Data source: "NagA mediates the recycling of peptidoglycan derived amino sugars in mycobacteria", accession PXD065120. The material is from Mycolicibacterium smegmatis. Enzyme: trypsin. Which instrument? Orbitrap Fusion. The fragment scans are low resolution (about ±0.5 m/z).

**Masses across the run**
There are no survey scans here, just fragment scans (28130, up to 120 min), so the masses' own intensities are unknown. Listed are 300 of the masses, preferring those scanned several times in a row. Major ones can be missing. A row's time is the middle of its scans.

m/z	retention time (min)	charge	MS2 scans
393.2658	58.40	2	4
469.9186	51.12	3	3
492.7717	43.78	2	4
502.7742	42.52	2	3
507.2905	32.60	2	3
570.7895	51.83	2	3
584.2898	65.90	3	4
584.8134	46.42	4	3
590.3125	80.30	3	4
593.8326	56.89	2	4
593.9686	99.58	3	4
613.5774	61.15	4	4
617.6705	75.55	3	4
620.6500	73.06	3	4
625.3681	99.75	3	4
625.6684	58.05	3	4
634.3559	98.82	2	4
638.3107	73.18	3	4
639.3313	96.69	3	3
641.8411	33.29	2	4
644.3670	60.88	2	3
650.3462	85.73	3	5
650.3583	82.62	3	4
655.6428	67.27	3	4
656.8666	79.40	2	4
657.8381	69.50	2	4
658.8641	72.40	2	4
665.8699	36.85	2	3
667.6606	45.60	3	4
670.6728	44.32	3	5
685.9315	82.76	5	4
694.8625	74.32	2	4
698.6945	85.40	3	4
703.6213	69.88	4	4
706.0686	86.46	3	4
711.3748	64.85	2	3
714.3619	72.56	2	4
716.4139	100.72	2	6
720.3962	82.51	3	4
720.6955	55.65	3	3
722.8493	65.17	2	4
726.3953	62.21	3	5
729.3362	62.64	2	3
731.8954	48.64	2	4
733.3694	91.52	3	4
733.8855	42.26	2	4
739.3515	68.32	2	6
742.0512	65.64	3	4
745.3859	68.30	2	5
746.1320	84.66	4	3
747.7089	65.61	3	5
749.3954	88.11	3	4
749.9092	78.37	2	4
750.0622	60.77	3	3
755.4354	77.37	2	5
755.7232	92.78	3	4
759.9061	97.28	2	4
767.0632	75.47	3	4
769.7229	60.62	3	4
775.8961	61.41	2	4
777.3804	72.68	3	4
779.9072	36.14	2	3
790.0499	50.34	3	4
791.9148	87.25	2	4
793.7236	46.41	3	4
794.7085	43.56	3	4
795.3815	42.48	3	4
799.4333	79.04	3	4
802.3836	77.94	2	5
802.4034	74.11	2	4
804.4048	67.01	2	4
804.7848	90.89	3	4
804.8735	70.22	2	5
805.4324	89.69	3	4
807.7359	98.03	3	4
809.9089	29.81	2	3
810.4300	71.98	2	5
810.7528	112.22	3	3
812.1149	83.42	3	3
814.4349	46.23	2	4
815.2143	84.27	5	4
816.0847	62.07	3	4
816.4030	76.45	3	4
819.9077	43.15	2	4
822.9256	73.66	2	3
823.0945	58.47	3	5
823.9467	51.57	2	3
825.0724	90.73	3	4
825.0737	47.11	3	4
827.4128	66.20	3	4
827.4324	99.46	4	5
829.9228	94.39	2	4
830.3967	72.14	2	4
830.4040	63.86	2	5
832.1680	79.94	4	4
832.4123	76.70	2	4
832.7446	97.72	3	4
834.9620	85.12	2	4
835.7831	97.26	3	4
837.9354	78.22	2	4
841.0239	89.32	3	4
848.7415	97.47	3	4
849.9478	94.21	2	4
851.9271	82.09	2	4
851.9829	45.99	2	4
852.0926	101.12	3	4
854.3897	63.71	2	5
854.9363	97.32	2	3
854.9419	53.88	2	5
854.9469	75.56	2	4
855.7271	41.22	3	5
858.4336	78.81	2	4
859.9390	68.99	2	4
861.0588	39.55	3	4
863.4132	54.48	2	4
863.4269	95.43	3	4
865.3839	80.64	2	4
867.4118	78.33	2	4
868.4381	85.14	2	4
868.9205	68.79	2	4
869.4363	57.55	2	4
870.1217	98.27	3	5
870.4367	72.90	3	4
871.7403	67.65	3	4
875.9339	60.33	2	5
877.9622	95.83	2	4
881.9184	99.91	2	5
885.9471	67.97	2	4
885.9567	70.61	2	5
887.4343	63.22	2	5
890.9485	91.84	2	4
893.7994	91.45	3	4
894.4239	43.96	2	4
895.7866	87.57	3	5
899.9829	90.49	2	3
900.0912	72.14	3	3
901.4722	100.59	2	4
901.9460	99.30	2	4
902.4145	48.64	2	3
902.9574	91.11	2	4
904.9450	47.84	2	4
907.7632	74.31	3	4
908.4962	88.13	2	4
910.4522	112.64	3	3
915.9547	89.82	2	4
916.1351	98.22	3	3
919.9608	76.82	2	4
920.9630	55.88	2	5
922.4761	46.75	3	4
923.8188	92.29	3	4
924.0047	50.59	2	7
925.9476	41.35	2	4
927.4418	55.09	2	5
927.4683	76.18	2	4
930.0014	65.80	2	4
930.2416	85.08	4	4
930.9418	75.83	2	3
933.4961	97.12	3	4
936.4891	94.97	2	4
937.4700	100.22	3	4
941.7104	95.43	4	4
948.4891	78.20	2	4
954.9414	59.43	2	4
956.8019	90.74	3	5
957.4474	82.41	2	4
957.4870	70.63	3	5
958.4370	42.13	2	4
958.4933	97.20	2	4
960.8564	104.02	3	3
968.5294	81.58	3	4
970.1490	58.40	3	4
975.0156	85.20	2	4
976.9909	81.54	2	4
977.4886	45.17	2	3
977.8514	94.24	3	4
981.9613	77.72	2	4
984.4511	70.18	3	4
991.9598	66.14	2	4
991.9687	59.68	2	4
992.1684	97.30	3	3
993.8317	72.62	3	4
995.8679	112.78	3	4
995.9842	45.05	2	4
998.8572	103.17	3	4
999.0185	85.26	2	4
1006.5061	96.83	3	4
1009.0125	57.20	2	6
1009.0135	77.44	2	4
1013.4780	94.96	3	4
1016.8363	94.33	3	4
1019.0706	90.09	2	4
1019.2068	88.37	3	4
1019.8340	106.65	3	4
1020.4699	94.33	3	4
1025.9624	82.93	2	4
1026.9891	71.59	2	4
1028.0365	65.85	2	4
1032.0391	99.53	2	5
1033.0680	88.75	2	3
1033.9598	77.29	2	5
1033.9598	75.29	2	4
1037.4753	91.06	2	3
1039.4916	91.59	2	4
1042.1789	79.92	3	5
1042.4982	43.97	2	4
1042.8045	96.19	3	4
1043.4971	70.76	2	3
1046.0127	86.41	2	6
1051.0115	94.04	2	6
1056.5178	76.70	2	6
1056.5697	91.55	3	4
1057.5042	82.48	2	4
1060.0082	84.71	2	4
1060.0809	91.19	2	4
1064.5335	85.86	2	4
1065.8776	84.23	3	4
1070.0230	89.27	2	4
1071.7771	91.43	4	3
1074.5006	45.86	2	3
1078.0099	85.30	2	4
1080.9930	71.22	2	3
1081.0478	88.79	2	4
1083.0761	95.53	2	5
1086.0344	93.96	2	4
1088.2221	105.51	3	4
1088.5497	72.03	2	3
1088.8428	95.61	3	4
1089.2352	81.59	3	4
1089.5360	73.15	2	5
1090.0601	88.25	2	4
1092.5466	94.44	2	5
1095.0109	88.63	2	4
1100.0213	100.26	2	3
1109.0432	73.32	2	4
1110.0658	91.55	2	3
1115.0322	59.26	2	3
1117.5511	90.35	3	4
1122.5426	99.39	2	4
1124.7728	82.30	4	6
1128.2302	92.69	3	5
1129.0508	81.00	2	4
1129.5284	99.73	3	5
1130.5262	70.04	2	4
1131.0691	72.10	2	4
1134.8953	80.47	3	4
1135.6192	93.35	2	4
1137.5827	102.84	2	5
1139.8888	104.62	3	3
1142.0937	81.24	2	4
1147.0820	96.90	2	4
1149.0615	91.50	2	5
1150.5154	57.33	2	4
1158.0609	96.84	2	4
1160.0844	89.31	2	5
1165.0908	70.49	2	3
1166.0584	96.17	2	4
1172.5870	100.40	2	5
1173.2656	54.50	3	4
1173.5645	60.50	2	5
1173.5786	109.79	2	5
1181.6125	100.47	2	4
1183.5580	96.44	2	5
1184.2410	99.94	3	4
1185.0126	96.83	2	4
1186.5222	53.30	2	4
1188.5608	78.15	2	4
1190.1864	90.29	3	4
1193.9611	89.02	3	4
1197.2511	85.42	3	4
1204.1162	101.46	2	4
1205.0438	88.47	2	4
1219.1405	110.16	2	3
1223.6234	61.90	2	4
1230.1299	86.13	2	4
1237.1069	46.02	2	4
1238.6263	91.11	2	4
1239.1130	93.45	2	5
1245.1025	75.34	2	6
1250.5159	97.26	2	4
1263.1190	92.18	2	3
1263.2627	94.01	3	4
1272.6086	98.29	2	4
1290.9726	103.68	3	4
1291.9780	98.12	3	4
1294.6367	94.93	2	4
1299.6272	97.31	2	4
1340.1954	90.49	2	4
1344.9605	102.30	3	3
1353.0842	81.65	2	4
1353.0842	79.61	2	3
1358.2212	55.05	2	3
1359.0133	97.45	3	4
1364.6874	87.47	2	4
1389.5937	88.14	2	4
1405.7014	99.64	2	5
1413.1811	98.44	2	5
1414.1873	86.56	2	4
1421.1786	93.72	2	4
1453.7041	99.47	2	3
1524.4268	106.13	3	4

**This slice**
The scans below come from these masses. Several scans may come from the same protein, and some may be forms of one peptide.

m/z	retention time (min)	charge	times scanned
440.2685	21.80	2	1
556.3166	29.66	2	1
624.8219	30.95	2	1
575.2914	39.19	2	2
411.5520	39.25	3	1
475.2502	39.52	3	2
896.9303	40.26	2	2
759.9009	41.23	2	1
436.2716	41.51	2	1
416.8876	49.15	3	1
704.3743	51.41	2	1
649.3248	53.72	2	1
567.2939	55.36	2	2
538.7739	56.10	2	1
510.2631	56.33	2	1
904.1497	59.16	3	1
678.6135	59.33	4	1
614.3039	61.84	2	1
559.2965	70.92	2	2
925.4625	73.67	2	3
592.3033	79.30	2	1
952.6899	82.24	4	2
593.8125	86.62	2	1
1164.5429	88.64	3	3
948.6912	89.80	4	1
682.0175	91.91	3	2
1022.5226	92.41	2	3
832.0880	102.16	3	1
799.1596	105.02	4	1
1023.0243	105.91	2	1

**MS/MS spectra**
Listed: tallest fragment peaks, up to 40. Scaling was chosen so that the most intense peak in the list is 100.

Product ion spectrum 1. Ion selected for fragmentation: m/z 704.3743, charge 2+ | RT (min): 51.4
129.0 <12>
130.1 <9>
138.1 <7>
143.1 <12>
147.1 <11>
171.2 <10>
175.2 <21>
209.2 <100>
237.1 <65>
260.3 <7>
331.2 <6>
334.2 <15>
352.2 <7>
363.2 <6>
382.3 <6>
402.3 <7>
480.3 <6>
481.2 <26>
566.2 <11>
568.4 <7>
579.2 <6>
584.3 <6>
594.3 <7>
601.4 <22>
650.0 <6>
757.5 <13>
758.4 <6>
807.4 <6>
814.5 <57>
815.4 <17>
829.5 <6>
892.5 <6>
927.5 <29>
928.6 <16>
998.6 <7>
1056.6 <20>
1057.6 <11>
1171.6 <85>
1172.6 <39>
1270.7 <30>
Hits:
1. HVDEIGGVPVVMR 0.99
Labelled peaks: a2 at 209.2, y11 at 1171.6, b2 at 237.1, y8 at 814.5, y11 isotope at 1172.6, y12 at 1270.7, y9 at 927.5, b4 at 481.2, y5 at 601.4, y1 at 175.2, y10 at 1056.6, y8 isotope at 815.4, y9 isotope at 928.6, b3-H2O at 334.2, y7 at 757.5, a5 at 566.2, y10 isotope at 1057.6, b3 at 352.2, b5 at 594.3, y5-NH3 at 584.3, b8 at 807.4, y7 isotope at 758.4

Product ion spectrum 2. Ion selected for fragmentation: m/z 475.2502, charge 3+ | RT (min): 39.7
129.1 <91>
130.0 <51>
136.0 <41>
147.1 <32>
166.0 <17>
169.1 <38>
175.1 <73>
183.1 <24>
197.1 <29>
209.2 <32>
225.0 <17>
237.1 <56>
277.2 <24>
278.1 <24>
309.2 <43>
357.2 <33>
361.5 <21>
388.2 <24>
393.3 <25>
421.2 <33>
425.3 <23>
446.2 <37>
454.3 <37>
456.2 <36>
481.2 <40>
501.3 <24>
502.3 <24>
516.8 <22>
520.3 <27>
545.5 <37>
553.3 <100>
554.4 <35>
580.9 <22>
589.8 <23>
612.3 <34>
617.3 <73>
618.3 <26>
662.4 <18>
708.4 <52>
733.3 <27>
Against scan 1, this peptide measures about 15.99 Da heavier. Recurring here: scan 1's b2, b4 and y1. Moved by the same mass: scan 1's y5 to 617.3.
Hits:
1. HVDEIGGVPVVM(+15.99)R 0.99
Labelled peaks: y5 at 617.3, y1 at 175.1, b2 at 237.1, b7 at 708.4, y5^2+ at 309.2, b4 at 481.2, y3 at 421.2, a2 at 209.2, y4 at 520.3, y5 isotope at 618.3, b10^2+ or y4-H2O at 502.3

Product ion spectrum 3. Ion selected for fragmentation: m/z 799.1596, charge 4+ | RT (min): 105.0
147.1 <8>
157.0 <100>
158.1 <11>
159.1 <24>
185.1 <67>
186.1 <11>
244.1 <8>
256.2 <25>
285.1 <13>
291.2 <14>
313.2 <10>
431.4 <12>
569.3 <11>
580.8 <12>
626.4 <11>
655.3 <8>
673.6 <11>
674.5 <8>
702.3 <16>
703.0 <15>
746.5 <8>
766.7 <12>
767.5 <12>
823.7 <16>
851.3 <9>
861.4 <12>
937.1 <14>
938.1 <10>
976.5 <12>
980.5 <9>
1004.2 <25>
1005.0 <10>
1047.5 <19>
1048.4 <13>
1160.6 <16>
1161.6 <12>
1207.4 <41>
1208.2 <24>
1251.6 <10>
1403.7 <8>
Hits:
1. ALALQFHPEVDVDLLEGWLADDREGISGK 0.99
Labelled peaks: a2 at 157.0, b2 at 185.1, y22^2+ at 1207.4, y27^3+ at 1004.2, b3 at 256.2, imm W at 159.1, y10 at 1047.5, y11 at 1160.6, y13^2+ at 702.3, y15^2+ at 823.7, y3 at 291.2, y10 isotope at 1048.4, y11^2+ at 580.8, y8 at 861.4, y11 isotope at 1161.6, y9 at 976.5, y8^2+ at 431.4, b6-H2O at 626.4, y26^3+ at 980.5, y7 at 746.5, y1 at 147.1, y13 at 1403.7

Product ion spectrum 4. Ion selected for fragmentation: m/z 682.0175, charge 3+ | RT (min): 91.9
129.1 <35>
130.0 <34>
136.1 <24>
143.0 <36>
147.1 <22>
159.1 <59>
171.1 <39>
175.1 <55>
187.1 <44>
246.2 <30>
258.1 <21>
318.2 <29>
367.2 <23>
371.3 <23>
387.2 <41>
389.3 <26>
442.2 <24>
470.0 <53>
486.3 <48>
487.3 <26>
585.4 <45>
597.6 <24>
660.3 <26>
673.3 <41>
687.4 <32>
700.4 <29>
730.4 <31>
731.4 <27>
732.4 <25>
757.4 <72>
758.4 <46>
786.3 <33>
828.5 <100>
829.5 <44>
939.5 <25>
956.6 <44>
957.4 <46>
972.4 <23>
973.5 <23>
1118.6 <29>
Hits:
1. AAMDALEDGTIQAGDVVVIR 0.99
Labelled peaks: y8 at 828.5, y7 at 757.4, y1 at 175.1, y4 at 486.3, y5 at 585.4, y9 at 956.6, y3 at 387.2, b2 at 143.0, b15^2+ at 730.4, a3 at 246.2, y6 at 700.4, b4 at 389.3, y9-NH3 at 939.5, b5-H2O at 442.2

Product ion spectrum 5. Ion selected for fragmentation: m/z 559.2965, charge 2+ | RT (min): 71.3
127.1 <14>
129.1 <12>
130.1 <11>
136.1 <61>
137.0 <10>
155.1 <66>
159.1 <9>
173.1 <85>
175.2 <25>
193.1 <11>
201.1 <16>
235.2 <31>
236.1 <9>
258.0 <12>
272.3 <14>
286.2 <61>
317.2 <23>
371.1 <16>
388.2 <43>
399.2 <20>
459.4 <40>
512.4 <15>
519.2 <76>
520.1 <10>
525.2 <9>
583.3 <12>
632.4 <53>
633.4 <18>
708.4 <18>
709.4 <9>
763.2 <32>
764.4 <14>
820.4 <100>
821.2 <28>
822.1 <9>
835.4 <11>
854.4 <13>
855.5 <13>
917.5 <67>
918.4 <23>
Hits:
1. SIPGMLMAAAR 0.99
Labelled peaks: y8 at 820.4, a2 at 173.1, y5 at 519.2, y9 at 917.5, y6 at 632.4, y4 at 388.2, y9^2+ at 459.4, y7 at 763.2, y8 isotope at 821.2, y1 at 175.2, y9 isotope at 918.4, y3 at 317.2, y6 isotope at 633.4, b2 at 201.1, y4-NH3 at 371.1, y7 isotope at 764.4, b9-H2O at 854.4, y5 isotope at 520.1

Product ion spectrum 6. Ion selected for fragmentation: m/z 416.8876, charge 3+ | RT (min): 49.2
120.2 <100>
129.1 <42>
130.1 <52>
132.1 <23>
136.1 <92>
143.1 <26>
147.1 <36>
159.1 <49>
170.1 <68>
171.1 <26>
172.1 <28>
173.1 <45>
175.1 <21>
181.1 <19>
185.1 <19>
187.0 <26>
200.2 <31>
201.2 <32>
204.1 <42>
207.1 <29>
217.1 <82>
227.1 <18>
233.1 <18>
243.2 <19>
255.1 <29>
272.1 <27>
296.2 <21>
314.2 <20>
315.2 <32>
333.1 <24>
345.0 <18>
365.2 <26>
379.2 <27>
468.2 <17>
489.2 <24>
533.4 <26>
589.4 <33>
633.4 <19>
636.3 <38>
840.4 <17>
Hits:
1. AYGIAHFLGGSR 0.90
Labelled peaks: imm F at 120.2, imm Y at 136.1, b2-H2O at 217.1, y6 at 636.3, y11^2+ at 589.4, a2 at 207.1, y5 at 489.2, y1 at 175.1

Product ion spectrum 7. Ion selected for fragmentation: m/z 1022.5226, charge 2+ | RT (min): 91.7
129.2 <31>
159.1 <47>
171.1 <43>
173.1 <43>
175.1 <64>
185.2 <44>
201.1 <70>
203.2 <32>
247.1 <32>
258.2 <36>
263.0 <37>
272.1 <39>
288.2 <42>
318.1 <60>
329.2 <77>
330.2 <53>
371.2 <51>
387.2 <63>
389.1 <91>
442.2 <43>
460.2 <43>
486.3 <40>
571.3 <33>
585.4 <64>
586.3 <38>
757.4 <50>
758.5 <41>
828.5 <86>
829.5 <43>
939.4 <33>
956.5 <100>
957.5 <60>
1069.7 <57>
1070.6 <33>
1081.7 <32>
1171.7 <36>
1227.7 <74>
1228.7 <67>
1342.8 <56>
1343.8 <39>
The same neutral mass as scan 4, in a different charge state and at about the same time. The peaks in common include that scan's b4, y1, y3, y4, y5, y7, y8 and y9.
Hits:
1. AAMDALEDGTIQAGDVVVIR 0.99
Labelled peaks: y9 at 956.5, b4 at 389.1, y8 at 828.5, y12 at 1227.7, y12 isotope at 1228.7, y1 at 175.1, y5 at 585.4, y3 at 387.2, y9 isotope at 957.5, y10 at 1069.7, y13 at 1342.8, b4-H2O at 371.2, y7 at 757.4, b5 at 460.2, y8 isotope at 829.5, b5-H2O at 442.2, y2 at 288.2, y4 at 486.3, y13 isotope at 1343.8, y10 isotope at 1070.6

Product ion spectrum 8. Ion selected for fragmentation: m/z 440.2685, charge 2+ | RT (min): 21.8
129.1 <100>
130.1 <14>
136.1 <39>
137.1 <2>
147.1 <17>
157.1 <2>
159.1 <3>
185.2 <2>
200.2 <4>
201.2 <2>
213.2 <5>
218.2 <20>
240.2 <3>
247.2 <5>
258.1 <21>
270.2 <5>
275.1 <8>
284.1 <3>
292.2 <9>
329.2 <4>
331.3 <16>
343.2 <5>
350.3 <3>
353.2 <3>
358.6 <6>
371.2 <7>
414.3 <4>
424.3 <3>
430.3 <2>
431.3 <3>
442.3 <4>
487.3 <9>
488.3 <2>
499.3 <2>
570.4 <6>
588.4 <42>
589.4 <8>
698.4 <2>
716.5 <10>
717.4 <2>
Hits:
1. YKTGVLAK 0.99
Labelled peaks: y1-H2O at 129.1, y6 at 588.4, y2 at 218.2, y1 at 147.1, y3 at 331.3, y7 at 716.5, b2 at 292.2, y5 at 487.3, y6 isotope at 589.4, b2-NH3 at 275.1, y6-H2O at 570.4, y2-H2O at 200.2, parent-H2O^2+ at 431.3, y7 isotope at 717.4, y5 isotope at 488.3, y7-H2O at 698.4, y4 at 430.3

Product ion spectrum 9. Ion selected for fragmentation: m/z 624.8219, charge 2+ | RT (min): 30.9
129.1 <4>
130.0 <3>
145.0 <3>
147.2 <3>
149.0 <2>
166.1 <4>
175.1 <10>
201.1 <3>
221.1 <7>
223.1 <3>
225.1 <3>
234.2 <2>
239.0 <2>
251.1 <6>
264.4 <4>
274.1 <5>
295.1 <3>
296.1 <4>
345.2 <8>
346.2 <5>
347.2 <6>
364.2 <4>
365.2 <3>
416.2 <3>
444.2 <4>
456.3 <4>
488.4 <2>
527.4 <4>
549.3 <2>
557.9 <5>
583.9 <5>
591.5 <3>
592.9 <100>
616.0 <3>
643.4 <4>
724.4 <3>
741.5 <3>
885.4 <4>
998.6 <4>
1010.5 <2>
Hits:
1. SGEAVVDM(+15.99)LRR 0.90
Labelled peaks: y1 at 175.1, b4 at 345.2, b3 at 274.1, b2 at 145.0, a5 at 416.2, y8^2+ at 488.4

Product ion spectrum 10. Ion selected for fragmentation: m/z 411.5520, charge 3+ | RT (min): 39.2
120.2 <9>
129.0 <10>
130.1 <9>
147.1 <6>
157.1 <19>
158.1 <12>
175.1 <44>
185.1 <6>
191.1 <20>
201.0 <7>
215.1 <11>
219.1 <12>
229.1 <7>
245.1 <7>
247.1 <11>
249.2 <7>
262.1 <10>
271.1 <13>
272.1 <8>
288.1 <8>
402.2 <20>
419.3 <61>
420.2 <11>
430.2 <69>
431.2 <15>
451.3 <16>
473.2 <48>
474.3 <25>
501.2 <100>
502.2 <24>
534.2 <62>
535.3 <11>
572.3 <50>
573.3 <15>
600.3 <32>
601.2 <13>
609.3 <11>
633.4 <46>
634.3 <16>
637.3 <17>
Hits:
1. RSGEAVVDMLR 0.99
Labelled peaks: b5 at 501.2, b4 at 430.2, y4 at 534.2, y3 at 419.3, b9^2+ at 473.2, y5 at 633.4, y1 at 175.1, b6 at 600.3, b5 isotope at 502.2, y1-H2O at 157.1, y5 isotope at 634.3, b4 isotope at 431.2, b6 isotope at 601.2, y4 isotope at 535.3, y3 isotope at 420.2, a1 at 129.0, y2 at 288.1

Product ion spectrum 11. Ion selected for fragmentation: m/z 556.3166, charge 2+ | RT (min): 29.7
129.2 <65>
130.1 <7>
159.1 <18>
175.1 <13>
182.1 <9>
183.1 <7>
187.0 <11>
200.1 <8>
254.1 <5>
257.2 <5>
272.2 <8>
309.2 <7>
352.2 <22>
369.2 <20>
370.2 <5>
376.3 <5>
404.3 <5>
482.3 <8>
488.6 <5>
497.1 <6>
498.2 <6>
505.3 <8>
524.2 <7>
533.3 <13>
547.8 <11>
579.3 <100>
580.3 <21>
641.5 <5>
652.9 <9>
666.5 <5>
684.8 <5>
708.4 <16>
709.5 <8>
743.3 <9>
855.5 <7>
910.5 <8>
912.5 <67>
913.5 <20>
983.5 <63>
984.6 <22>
Hits:
1. KAGFEPLPPR 0.99
Labelled peaks: y5 at 579.3, y8 at 912.5, y9 at 983.5, y9 isotope at 984.6, y3-NH3 at 352.2, y5 isotope at 580.3, y8 isotope at 913.5, y3 at 369.2, y6 at 708.4, b5 at 533.3, y1 at 175.1, b2-H2O at 182.1, b7 at 743.3, y2 at 272.2, y4 at 482.3, b2 at 200.1, a5 at 505.3, y6 isotope at 709.5, y7 at 855.5, y2-H2O at 254.1, b3 at 257.2, b4 at 404.3, a4 at 376.3, y3 isotope at 370.2

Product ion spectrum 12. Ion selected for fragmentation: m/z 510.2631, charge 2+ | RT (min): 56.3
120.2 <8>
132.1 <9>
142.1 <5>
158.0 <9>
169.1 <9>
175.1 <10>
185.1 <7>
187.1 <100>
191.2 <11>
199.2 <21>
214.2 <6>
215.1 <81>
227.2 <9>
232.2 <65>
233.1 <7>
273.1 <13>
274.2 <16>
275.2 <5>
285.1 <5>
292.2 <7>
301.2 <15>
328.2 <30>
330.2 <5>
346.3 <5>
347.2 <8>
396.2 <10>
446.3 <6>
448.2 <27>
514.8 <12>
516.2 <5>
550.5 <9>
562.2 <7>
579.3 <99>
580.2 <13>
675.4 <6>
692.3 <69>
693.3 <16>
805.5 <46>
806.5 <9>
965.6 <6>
Hits:
1. DVLLMTDGR 0.99
Labelled peaks: a2 at 187.1, y5 at 579.3, b2 at 215.1, y6 at 692.3, y2 at 232.2, y7 at 805.5, b3 at 328.2, y4 at 448.2, y6 isotope at 693.3, y5 isotope at 580.2, y1 at 175.1, y7 isotope at 806.5, y1-NH3 at 158.0, y3 at 347.2, y5-NH3 at 562.2, y6-NH3 at 675.4, y2-H2O at 214.2, y3-NH3 at 330.2

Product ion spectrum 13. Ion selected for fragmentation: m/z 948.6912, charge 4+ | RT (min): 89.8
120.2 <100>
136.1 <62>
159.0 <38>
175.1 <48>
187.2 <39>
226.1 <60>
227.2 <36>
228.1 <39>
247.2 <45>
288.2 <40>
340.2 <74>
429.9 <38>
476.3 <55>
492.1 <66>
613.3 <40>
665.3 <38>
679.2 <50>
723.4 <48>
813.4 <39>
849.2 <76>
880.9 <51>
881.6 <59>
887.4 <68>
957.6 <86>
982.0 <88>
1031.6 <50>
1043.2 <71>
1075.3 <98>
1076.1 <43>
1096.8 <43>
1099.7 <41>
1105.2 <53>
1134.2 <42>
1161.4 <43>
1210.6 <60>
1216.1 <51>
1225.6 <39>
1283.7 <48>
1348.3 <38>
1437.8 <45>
Hits:
1. DGVHEAGGYPLEFGTISVSDGISM(+15.99)GHEGMHFSLVSR 0.55
2. DGVHEAGGYPLEFGTISVSDGISMGHEGM(+15.99)HFSLVSR 0.30
Labelled peaks (best match): imm F at 120.2, y20^2+ at 1075.3, y18^2+ at 982.0, y29^3+ at 1043.2, b10^2+ at 492.1, imm Y at 136.1, y23^2+ at 1210.6, y19^2+ at 1031.6, y1 at 175.1, b8 at 723.4, b12^2+ at 613.3, b12 at 1225.6

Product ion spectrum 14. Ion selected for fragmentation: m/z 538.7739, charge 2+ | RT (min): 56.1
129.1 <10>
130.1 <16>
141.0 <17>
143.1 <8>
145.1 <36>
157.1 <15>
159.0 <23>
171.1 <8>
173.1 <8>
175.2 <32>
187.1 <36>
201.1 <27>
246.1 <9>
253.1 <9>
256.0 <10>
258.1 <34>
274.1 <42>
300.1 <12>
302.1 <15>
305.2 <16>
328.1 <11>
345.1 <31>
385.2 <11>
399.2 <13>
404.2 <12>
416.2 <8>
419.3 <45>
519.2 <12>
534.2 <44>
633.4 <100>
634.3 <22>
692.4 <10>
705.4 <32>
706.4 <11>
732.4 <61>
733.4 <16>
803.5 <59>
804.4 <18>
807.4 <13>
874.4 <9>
Relative to scan 10, this peptide measures about 156.10 Da lighter. Recurring here: that scan's y1, y3, y4 and y5. Shifted by that mass: that scan's b4 to 274.1 (b3 here), b5 to 345.1 (b4 here).
Hits:
1. SGEAVVDMLR 0.99
Labelled peaks: y5 at 633.4, y6 at 732.4, y7 at 803.5, y3 at 419.3, y4 at 534.2, b3 at 274.1, b2 at 145.1, y1 at 175.2, b4 at 345.1, y5 isotope at 634.3, y7 isotope at 804.4, y6 isotope at 733.4, y1-H2O at 157.1, b4-NH3 at 328.1, b3-H2O at 256.0, a9 at 874.4, a3 at 246.1, a5 at 416.2

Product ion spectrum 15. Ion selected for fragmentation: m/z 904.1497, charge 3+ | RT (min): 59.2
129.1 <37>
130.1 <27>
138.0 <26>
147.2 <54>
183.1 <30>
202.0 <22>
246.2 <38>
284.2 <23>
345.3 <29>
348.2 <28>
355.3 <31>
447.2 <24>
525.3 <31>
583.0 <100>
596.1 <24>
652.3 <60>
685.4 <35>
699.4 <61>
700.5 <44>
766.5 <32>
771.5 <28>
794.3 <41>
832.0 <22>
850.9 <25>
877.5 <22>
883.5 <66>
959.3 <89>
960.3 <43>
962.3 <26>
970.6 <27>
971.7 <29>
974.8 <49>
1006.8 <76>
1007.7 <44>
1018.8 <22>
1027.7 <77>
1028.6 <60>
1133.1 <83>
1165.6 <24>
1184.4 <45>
Hits:
1. AM(+15.99)NNPIHPTGGITILHGSLAPEGAVVK 0.90
Labelled peaks: y12^2+ at 583.0, y20^2+ at 959.3, y23^2+ at 1133.1, y11 or y21^2+ at 1027.7, b20^2+ at 1006.8, y9 at 883.5, y7 at 699.4, y1 at 147.2, y2 at 246.2, y1-H2O at 129.1, b10^2+ at 525.3, y3 at 345.3, y10 at 970.6, b19-H2O^2+ at 962.3, y18-H2O^2+ at 850.9, b4 at 447.2, y21-H2O^2+ at 1018.8

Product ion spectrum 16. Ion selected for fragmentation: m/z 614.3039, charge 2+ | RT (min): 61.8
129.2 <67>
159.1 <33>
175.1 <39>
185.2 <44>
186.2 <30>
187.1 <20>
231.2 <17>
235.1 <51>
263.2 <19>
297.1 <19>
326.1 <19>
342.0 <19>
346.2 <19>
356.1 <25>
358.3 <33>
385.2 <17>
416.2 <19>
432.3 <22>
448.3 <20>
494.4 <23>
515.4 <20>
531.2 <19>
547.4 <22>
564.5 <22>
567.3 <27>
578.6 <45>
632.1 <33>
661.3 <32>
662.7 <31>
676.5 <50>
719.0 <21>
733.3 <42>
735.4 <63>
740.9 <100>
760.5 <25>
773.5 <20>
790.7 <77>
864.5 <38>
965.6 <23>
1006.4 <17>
Hits:
1. DFTEYGVVAAR 0.99
Labelled peaks: y7 at 735.4, a2 at 235.1, y1 at 175.1, y8 at 864.5, y9 at 965.6, y5 at 515.4, y4 at 416.2, b3-H2O at 346.2, b2 at 263.2

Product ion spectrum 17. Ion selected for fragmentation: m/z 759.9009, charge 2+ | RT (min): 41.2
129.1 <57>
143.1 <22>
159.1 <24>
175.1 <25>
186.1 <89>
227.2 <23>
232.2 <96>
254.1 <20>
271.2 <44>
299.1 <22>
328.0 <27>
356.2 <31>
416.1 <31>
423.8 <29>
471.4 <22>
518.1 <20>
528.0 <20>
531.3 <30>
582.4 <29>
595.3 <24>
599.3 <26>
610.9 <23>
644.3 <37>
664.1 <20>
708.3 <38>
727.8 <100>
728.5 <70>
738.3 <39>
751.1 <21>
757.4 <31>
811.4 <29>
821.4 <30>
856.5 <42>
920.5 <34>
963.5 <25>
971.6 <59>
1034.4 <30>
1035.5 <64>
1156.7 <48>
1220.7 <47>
Hits:
1. GAGLGKDVLLM(+15.99)TDGR 0.99
Labelled peaks: y2 at 232.2, b3 at 186.1, y9 at 1035.5, b2 at 129.1, y11 at 1220.7, a4 at 271.2, y6 at 708.3, y8 at 920.5, b5 at 356.2, y7 at 821.4, b9 at 811.4, y10^2+ or b7-NH3 at 582.4, b7 at 599.3, y1 at 175.1, y5 at 595.3, y11^2+ at 610.9, b4 at 299.1, parent-H2O^2+ at 751.1, b14-H2O^2+ at 664.1

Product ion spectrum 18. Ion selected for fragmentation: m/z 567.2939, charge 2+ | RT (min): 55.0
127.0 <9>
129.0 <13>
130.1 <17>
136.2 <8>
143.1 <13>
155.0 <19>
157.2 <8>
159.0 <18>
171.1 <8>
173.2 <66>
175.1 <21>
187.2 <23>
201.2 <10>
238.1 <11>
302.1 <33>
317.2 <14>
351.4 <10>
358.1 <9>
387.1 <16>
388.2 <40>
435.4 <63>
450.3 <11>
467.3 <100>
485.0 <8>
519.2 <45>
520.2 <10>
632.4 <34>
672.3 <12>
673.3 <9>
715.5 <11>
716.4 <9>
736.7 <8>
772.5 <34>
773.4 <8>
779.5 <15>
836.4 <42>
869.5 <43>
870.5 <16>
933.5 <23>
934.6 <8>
Compared with scan 5, the neutral mass is about 15.99 Da heavier. Shared peaks include scan 5's b2, y1, y3, y4, y5 and y6. Moved by the same mass, divided by the ion's charge: that scan's y7 to 779.5, y8 to 836.4, y9 to 933.5, y9^2+ to 467.3.
Hits:
1. SIPGM(+15.99)LMAAAR 0.99
Labelled peaks: y9^2+ at 467.3, a2 at 173.2, y5 at 519.2, y8 at 836.4, y4 at 388.2, y6 at 632.4, y9 at 933.5, y1 at 175.1, y7 at 779.5, y3 at 317.2, y5 isotope at 520.2, b2 at 201.2, y9 isotope at 934.6, y1-H2O at 157.2

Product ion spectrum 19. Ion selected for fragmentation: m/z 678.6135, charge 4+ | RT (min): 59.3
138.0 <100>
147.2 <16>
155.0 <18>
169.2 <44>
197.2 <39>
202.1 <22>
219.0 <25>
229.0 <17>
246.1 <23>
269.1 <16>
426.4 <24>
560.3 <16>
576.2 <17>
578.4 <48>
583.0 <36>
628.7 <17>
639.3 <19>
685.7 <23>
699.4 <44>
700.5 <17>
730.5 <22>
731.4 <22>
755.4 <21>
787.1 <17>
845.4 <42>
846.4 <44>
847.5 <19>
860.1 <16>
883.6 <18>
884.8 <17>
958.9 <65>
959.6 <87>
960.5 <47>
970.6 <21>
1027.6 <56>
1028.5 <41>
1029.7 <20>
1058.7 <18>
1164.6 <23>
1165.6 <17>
Hits:
1. AM(+15.99)NNPIHPTGGITILHGSLAPEGAVVK picked at isotope +1 0.95
Labelled peaks: y20^2+ at 958.9, y11 or y21^2+ at 1027.6, y7 at 699.4, y12^2+ at 583.0, b2 at 219.0, y12 at 1164.6, y21^3+ at 685.7, y2 at 246.1, y10 at 970.6, y23^3+ at 755.4, y13^2+ or b6-H2O at 639.3, y9 at 883.6, y2-NH3 at 229.0, y12 isotope at 1165.6, y7 isotope at 700.5, y18^2+ at 860.1, y1 at 147.2

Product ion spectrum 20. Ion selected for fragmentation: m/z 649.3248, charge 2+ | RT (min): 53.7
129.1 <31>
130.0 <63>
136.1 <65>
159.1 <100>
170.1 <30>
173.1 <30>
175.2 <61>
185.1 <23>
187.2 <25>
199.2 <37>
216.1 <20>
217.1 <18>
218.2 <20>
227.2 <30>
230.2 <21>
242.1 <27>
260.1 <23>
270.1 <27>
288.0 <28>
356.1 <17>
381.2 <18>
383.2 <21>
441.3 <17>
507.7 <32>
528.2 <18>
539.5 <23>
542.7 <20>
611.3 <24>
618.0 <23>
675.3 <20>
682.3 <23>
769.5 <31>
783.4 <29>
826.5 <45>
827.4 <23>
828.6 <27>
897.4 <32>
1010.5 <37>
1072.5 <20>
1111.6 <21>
Hits:
1. WTLNTATEYAK 0.99
Labelled peaks: imm Y at 136.1, y9 at 1010.5, y8 at 897.4, y1-H2O at 129.1, y7 at 783.4, b2 at 288.0, b2-H2O at 270.1, y5 at 611.3, a2 at 260.1, y6 at 682.3, y10 at 1111.6, b3-H2O at 383.2, y2 at 218.2, y3 at 381.2

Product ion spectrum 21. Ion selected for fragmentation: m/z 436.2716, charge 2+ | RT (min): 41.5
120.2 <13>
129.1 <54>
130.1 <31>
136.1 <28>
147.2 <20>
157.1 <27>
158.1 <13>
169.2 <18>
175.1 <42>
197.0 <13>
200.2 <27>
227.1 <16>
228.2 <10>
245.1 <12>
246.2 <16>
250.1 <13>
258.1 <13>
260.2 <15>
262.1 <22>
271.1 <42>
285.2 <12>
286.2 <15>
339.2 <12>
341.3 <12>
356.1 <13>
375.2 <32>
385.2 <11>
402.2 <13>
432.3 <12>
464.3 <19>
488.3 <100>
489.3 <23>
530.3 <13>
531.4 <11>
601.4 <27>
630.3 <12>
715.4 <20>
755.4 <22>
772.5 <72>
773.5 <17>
Hits:
1. VGNILLSR 0.99
Labelled peaks: y4 at 488.3, y7 at 772.5, a2 at 129.1, y1 at 175.1, b3 at 271.1, y3 at 375.2, y5 at 601.4, b2 at 157.1, y4 isotope at 489.3, y7-NH3 at 755.4, y2 at 262.1, y6 at 715.4, y7 isotope at 773.5, y2-NH3 or y4^2+ at 245.1

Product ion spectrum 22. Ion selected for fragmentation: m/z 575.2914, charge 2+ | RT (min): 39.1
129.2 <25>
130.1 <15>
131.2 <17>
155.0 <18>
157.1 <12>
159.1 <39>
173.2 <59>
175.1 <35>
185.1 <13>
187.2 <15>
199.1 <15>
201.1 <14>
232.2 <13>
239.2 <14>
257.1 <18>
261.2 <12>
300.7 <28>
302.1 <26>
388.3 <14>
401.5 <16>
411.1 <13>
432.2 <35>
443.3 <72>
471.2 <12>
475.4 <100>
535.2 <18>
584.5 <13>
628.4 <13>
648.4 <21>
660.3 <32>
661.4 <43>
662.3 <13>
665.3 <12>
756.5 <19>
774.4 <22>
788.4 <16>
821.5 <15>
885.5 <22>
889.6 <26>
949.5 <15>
Against scan 18, this peptide measures about 15.99 Da heavier. Recurring here: that scan's b2, y1 and y4. Moved by the same mass, divided by the ion's charge: that scan's y5 to 535.2, y6 to 648.4, y9 to 949.5, y9^2+ to 475.4.
Hits:
1. SIPGM(+15.99)LM(+15.99)AAAR 0.99
Labelled peaks: y9^2+ at 475.4, a2 at 173.2, y1 at 175.1, y6 at 648.4, y5 at 535.2, y9 at 949.5, y4 at 388.3, b2 at 201.1, y1-H2O at 157.1

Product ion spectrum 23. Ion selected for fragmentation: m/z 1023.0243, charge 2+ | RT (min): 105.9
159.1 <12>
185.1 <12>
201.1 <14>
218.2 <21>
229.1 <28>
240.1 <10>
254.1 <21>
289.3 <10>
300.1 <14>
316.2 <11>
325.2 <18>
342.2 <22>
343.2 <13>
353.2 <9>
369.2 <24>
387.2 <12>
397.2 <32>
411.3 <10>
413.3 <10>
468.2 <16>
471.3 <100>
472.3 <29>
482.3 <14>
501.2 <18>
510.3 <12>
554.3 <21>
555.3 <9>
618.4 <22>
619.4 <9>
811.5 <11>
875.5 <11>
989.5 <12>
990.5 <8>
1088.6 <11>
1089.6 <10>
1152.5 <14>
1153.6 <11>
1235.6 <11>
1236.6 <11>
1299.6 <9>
Hits:
1. LDLASVFFYNGSIM(+15.99)PGVAK 0.99
Labelled peaks: y5 at 471.3, b2 at 229.1, b3 at 342.2, y6 at 618.4, y2 at 218.2, b3-NH3 at 325.2, y11 at 1152.5, a2 or y2-NH3 at 201.1, b5-H2O at 482.3, y10 at 989.5, y9 or b8-H2O at 875.5, b4 at 413.3, y6 isotope at 619.4, y12 at 1299.6, y10 isotope at 990.5

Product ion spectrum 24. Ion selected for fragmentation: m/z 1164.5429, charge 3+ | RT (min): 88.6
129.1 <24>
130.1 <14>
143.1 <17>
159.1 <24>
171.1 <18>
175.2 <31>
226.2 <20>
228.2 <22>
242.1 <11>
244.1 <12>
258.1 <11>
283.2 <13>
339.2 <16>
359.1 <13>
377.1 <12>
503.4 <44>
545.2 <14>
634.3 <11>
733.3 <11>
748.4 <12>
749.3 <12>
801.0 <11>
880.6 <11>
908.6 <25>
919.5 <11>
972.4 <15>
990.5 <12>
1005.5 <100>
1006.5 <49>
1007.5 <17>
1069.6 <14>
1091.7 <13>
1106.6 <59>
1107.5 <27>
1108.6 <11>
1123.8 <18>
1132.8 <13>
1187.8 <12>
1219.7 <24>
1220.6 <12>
Hits:
1. AVGM(+15.99)GDADWAKPQIGVGSSWNEITPC(+57.02)NMSLQR 0.90
Labelled peaks: y8 at 1005.5, y9 at 1106.6, y8 isotope at 1006.5, y4 or y8^2+ at 503.4, y1 at 175.2, y9 isotope at 1107.5, imm W at 159.1, y10 at 1219.7, b3 at 228.2, b2 at 171.1, b10-H2O at 972.4, y10 isotope at 1220.6, y6 at 748.4, y21^2+ at 1187.8, y5 at 634.3, b8 at 733.3, b9 at 919.5

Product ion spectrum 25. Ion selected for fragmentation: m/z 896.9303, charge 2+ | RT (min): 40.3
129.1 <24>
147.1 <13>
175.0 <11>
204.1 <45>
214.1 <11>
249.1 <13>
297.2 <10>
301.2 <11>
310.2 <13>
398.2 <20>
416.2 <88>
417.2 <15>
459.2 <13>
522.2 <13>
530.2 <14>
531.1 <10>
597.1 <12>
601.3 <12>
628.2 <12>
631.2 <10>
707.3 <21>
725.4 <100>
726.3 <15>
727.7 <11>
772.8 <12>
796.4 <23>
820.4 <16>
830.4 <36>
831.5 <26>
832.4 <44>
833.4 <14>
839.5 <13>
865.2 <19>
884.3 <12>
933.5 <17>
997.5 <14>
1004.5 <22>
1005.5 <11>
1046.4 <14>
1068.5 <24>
Hits:
1. TM(+15.99)AENLAHIAPPDPDGK 0.99
Labelled peaks: y7 at 725.4, y4 at 416.2, y2 at 204.1, b10 at 1068.5, y1-H2O at 129.1, y8 at 796.4, y7-H2O at 707.3, y4-H2O at 398.2, y7 isotope at 726.3, y4 isotope at 417.2, b9 at 997.5, y10 at 1046.4, b2 at 249.1, y1 at 147.1, y15^2+ at 772.8, b8 at 884.3, y6 at 628.2, y3-H2O at 301.2

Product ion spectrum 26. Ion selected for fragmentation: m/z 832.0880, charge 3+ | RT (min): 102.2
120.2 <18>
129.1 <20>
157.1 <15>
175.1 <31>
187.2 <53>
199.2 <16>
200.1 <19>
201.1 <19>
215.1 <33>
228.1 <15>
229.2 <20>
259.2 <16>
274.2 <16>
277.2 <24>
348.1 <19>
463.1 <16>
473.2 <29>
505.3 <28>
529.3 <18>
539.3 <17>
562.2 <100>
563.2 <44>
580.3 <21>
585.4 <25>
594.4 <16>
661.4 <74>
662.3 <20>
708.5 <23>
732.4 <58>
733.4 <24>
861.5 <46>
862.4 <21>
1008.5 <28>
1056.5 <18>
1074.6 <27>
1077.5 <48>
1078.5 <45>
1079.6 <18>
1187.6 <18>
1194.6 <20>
Hits:
1. LTDGTEKEVTIIDAFEAVGAC(+57.02)VR 0.99
Labelled peaks: y5 at 562.2, y6 at 661.4, y7 at 732.4, a2 at 187.2, y8 at 861.5, y5 isotope at 563.2, b2 at 215.1, y1 at 175.1, y9 at 1008.5, y4 at 505.3, b10 at 1074.6, b11-H2O^2+ at 585.4, y7 isotope at 733.4, b13^2+ at 708.5, y8 isotope at 862.4, y11 at 1194.6, y6 isotope at 662.3, imm F at 120.2, y10 at 1079.6, b11 at 1187.6, b10-H2O at 1056.5, b11^2+ at 594.4, y2 at 274.2

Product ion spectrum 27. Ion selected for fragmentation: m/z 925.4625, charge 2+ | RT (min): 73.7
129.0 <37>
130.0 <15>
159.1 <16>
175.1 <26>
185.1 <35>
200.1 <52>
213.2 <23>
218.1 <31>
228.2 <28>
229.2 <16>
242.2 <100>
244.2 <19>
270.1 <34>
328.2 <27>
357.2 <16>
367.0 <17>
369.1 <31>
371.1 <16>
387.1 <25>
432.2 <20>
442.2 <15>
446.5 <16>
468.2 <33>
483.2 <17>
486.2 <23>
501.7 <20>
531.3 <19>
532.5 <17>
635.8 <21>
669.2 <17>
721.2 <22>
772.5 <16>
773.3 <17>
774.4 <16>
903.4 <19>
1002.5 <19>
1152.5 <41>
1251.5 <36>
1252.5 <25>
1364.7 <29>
Hits:
1. GTLDVLVDEEEFEARK 0.90
Labelled peaks: y9 at 1152.5, y1-H2O at 129.0, y10 at 1251.5, b5-H2O at 468.2, b4-H2O at 369.1, y11 at 1364.7, y10 isotope at 1252.5, b4 at 387.1, b5 at 486.2, a3 at 244.2, b2 at 159.1, y3-NH3 at 357.2

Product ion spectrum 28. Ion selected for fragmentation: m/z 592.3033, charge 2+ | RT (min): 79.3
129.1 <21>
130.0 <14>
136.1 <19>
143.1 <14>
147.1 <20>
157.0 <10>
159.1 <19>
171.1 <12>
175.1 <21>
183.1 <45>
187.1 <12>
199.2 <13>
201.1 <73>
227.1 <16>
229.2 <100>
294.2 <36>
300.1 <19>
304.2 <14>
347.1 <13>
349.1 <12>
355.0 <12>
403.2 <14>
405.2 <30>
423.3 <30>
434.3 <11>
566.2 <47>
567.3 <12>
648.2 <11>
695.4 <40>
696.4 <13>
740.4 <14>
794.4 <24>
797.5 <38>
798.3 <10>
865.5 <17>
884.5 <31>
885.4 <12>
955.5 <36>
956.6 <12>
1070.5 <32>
Hits:
1. LDASGFGIEFK 0.99
Labelled peaks: b2 at 229.2, a2 at 201.1, y7 at 797.5, y2 at 294.2, y9 at 955.5, y10 at 1070.5, y8 at 884.5, y3-H2O at 405.2, y3 at 423.3, y1-H2O at 129.1, y1 at 147.1, b3 at 300.1, y6 at 740.4, y9 isotope at 956.6, y8 isotope at 885.4, b7 at 648.2, y7 isotope at 798.3

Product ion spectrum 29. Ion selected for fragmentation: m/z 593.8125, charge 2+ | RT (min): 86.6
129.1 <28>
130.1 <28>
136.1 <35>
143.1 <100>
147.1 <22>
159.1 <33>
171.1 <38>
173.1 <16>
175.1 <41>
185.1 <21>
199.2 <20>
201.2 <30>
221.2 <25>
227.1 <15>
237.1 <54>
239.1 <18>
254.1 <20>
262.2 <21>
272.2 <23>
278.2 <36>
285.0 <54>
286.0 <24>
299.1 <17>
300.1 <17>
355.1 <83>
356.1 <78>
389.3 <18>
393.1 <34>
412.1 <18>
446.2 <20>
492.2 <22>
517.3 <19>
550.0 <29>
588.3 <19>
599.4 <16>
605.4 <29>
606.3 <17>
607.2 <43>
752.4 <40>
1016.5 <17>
Hits:
1. GITYFLVDMK 0.99
Labelled peaks: a2 at 143.1, y6 at 752.4, b2 at 171.1, y2 at 278.2, imm Y at 136.1, y3 at 393.1, y5 at 605.4, y1-NH3 at 130.1, y1-H2O at 129.1, b3 at 272.2, y4 at 492.2, y1 at 147.1, b3-H2O at 254.1, y5-NH3 at 588.3, y8 at 1016.5

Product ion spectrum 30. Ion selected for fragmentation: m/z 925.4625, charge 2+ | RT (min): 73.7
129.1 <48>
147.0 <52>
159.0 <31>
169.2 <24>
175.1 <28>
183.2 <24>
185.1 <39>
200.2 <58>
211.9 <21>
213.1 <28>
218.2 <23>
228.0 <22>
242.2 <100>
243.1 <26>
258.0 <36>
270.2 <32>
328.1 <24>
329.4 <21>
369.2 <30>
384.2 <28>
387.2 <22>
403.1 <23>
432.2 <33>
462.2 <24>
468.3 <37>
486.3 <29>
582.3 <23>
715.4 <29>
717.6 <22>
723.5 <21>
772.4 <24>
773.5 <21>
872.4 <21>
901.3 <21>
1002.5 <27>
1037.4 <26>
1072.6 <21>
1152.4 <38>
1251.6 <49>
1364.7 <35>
The same precursor as scan 27 and at about the same time. The peaks in common include that scan's b2, b4, b5, y9, y10 and y11.
Hits:
1. GTLDVLVDEEEFEARK 0.90
Labelled peaks: y1 at 147.0, y10 at 1251.6, y1-H2O at 129.1, y9 at 1152.4, y11 at 1364.7, b2 at 159.0, b4-H2O at 369.2, b5 at 486.3, y8 at 1037.4, b6-NH3 at 582.3, b4 at 387.2, y12-H2O^2+ at 723.5

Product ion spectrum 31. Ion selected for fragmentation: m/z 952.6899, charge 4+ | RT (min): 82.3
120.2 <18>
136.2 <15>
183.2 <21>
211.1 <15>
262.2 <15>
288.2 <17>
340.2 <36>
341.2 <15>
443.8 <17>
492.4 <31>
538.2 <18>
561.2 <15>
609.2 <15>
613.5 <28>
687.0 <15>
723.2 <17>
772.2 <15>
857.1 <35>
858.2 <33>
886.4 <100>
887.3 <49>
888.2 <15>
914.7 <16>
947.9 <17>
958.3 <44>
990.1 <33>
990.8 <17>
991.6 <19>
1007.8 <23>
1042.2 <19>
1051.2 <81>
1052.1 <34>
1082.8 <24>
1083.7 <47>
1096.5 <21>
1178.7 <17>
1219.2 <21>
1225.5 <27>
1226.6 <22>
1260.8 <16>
Hits:
1. DGVHEAGGYPLEFGTISVSDGISM(+15.99)GHEGM(+15.99)HFSLVSR 0.90
Labelled peaks: b9 at 886.4, b9 isotope at 887.3, y18^2+ at 990.1, b10^2+ at 492.4, b12^2+ at 613.5, b12 at 1225.5, y20^2+ at 1082.8, b12 isotope at 1226.6, b11 at 1096.5, imm F at 120.2, b5 at 538.2, b9^2+ at 443.8, y10 at 1178.7, b8 at 723.2, y2 at 262.2, b13^2+ or y12^2+ at 687.0, y5 at 561.2, imm Y at 136.2, b6 at 609.2

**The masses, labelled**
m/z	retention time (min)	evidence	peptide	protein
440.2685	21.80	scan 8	YKTGVLAK	ilvD
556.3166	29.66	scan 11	KAGFEPLPPR	ilvD
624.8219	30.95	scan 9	SGEAVVDM(+15.99)LRR	ilvD
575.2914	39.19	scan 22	SIPGM(+15.99)LM(+15.99)AAAR	ilvD
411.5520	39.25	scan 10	RSGEAVVDMLR	ilvD
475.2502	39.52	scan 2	HVDEIGGVPVVM(+15.99)R	ilvD
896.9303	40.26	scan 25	TM(+15.99)AENLAHIAPPDPDGK	ilvD
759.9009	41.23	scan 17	GAGLGKDVLLM(+15.99)TDGR	ilvD
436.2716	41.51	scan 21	VGNILLSR	1-aminocyclopropane-1-carboxylate deaminase (A0R710)
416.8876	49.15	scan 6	AYGIAHFLGGSR	Acyl-CoA dehydrogenase (A0R527)
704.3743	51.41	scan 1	HVDEIGGVPVVMR	ilvD
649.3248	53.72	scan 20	WTLNTATEYAK	Acyl-CoA dehydrogenase (A0R527)
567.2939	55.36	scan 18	SIPGM(+15.99)LMAAAR	ilvD
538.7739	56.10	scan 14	SGEAVVDMLR	ilvD
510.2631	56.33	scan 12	DVLLMTDGR	ilvD
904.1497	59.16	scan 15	AM(+15.99)NNPIHPTGGITILHGSLAPEGAVVK	ilvD
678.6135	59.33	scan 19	AM(+15.99)NNPIHPTGGITILHGSLAPEGAVVK picked at isotope +1	ilvD
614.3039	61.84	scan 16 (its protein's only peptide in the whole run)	DFTEYGVVAAR	Nonspecific lipid-transfer protein (I7G3Q3) (rests on one peptide)
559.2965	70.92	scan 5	SIPGMLMAAAR	ilvD
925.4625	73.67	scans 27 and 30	GTLDVLVDEEEFEARK	ilvD
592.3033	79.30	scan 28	LDASGFGIEFK	1-aminocyclopropane-1-carboxylate deaminase (A0R710)
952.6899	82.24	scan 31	DGVHEAGGYPLEFGTISVSDGISM(+15.99)GHEGM(+15.99)HFSLVSR	ilvD
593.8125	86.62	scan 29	GITYFLVDMK	Acyl-CoA dehydrogenase (A0R527)
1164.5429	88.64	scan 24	AVGM(+15.99)GDADWAKPQIGVGSSWNEITPC(+57.02)NMSLQR	ilvD
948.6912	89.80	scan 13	DGVHEAGGYPLEFGTISVSDGISM(+15.99)GHEGMHFSLVSR (site uncertain)	ilvD
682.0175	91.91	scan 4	AAMDALEDGTIQAGDVVVIR	ilvD
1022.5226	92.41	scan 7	AAMDALEDGTIQAGDVVVIR	ilvD
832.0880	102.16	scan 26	LTDGTEKEVTIIDAFEAVGAC(+57.02)VR	ilvD
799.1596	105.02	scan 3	ALALQFHPEVDVDLLEGWLADDREGISGK	Glutamine amidotransferase class-I (I7FPD2)
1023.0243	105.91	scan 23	LDLASVFFYNGSIM(+15.99)PGVAK	ilvD

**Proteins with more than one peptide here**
- Scans 1, 2, 4, 5, 7, 8, 9, 10, 11, 12, 13, 14, 15, 17, 18, 19, 22, 23, 24, 25, 26, 27, 30 and 31: 17 peptides of Dihydroxy-acid dehydratase (ilvD, I7FCR6). These scans cover residues 35-66, 73-108, 136-188, 249-260, 332-344, 363-379, 383-409, 430-449, 471-485 and 524-556 of its 571 residues.
- Scans 6, 20 and 29: 3 peptides of Acyl-CoA dehydrogenase (MSMEG_6041, A0R527). These scans cover residues 217-227, 323-334 and 523-532 of its 714 residues.
- Scans 21 and 28: 2 peptides of 1-aminocyclopropane-1-carboxylate deaminase (MSMEG_6740, A0R710). These scans cover residues 112-119 and 127-137 of its 334 residues.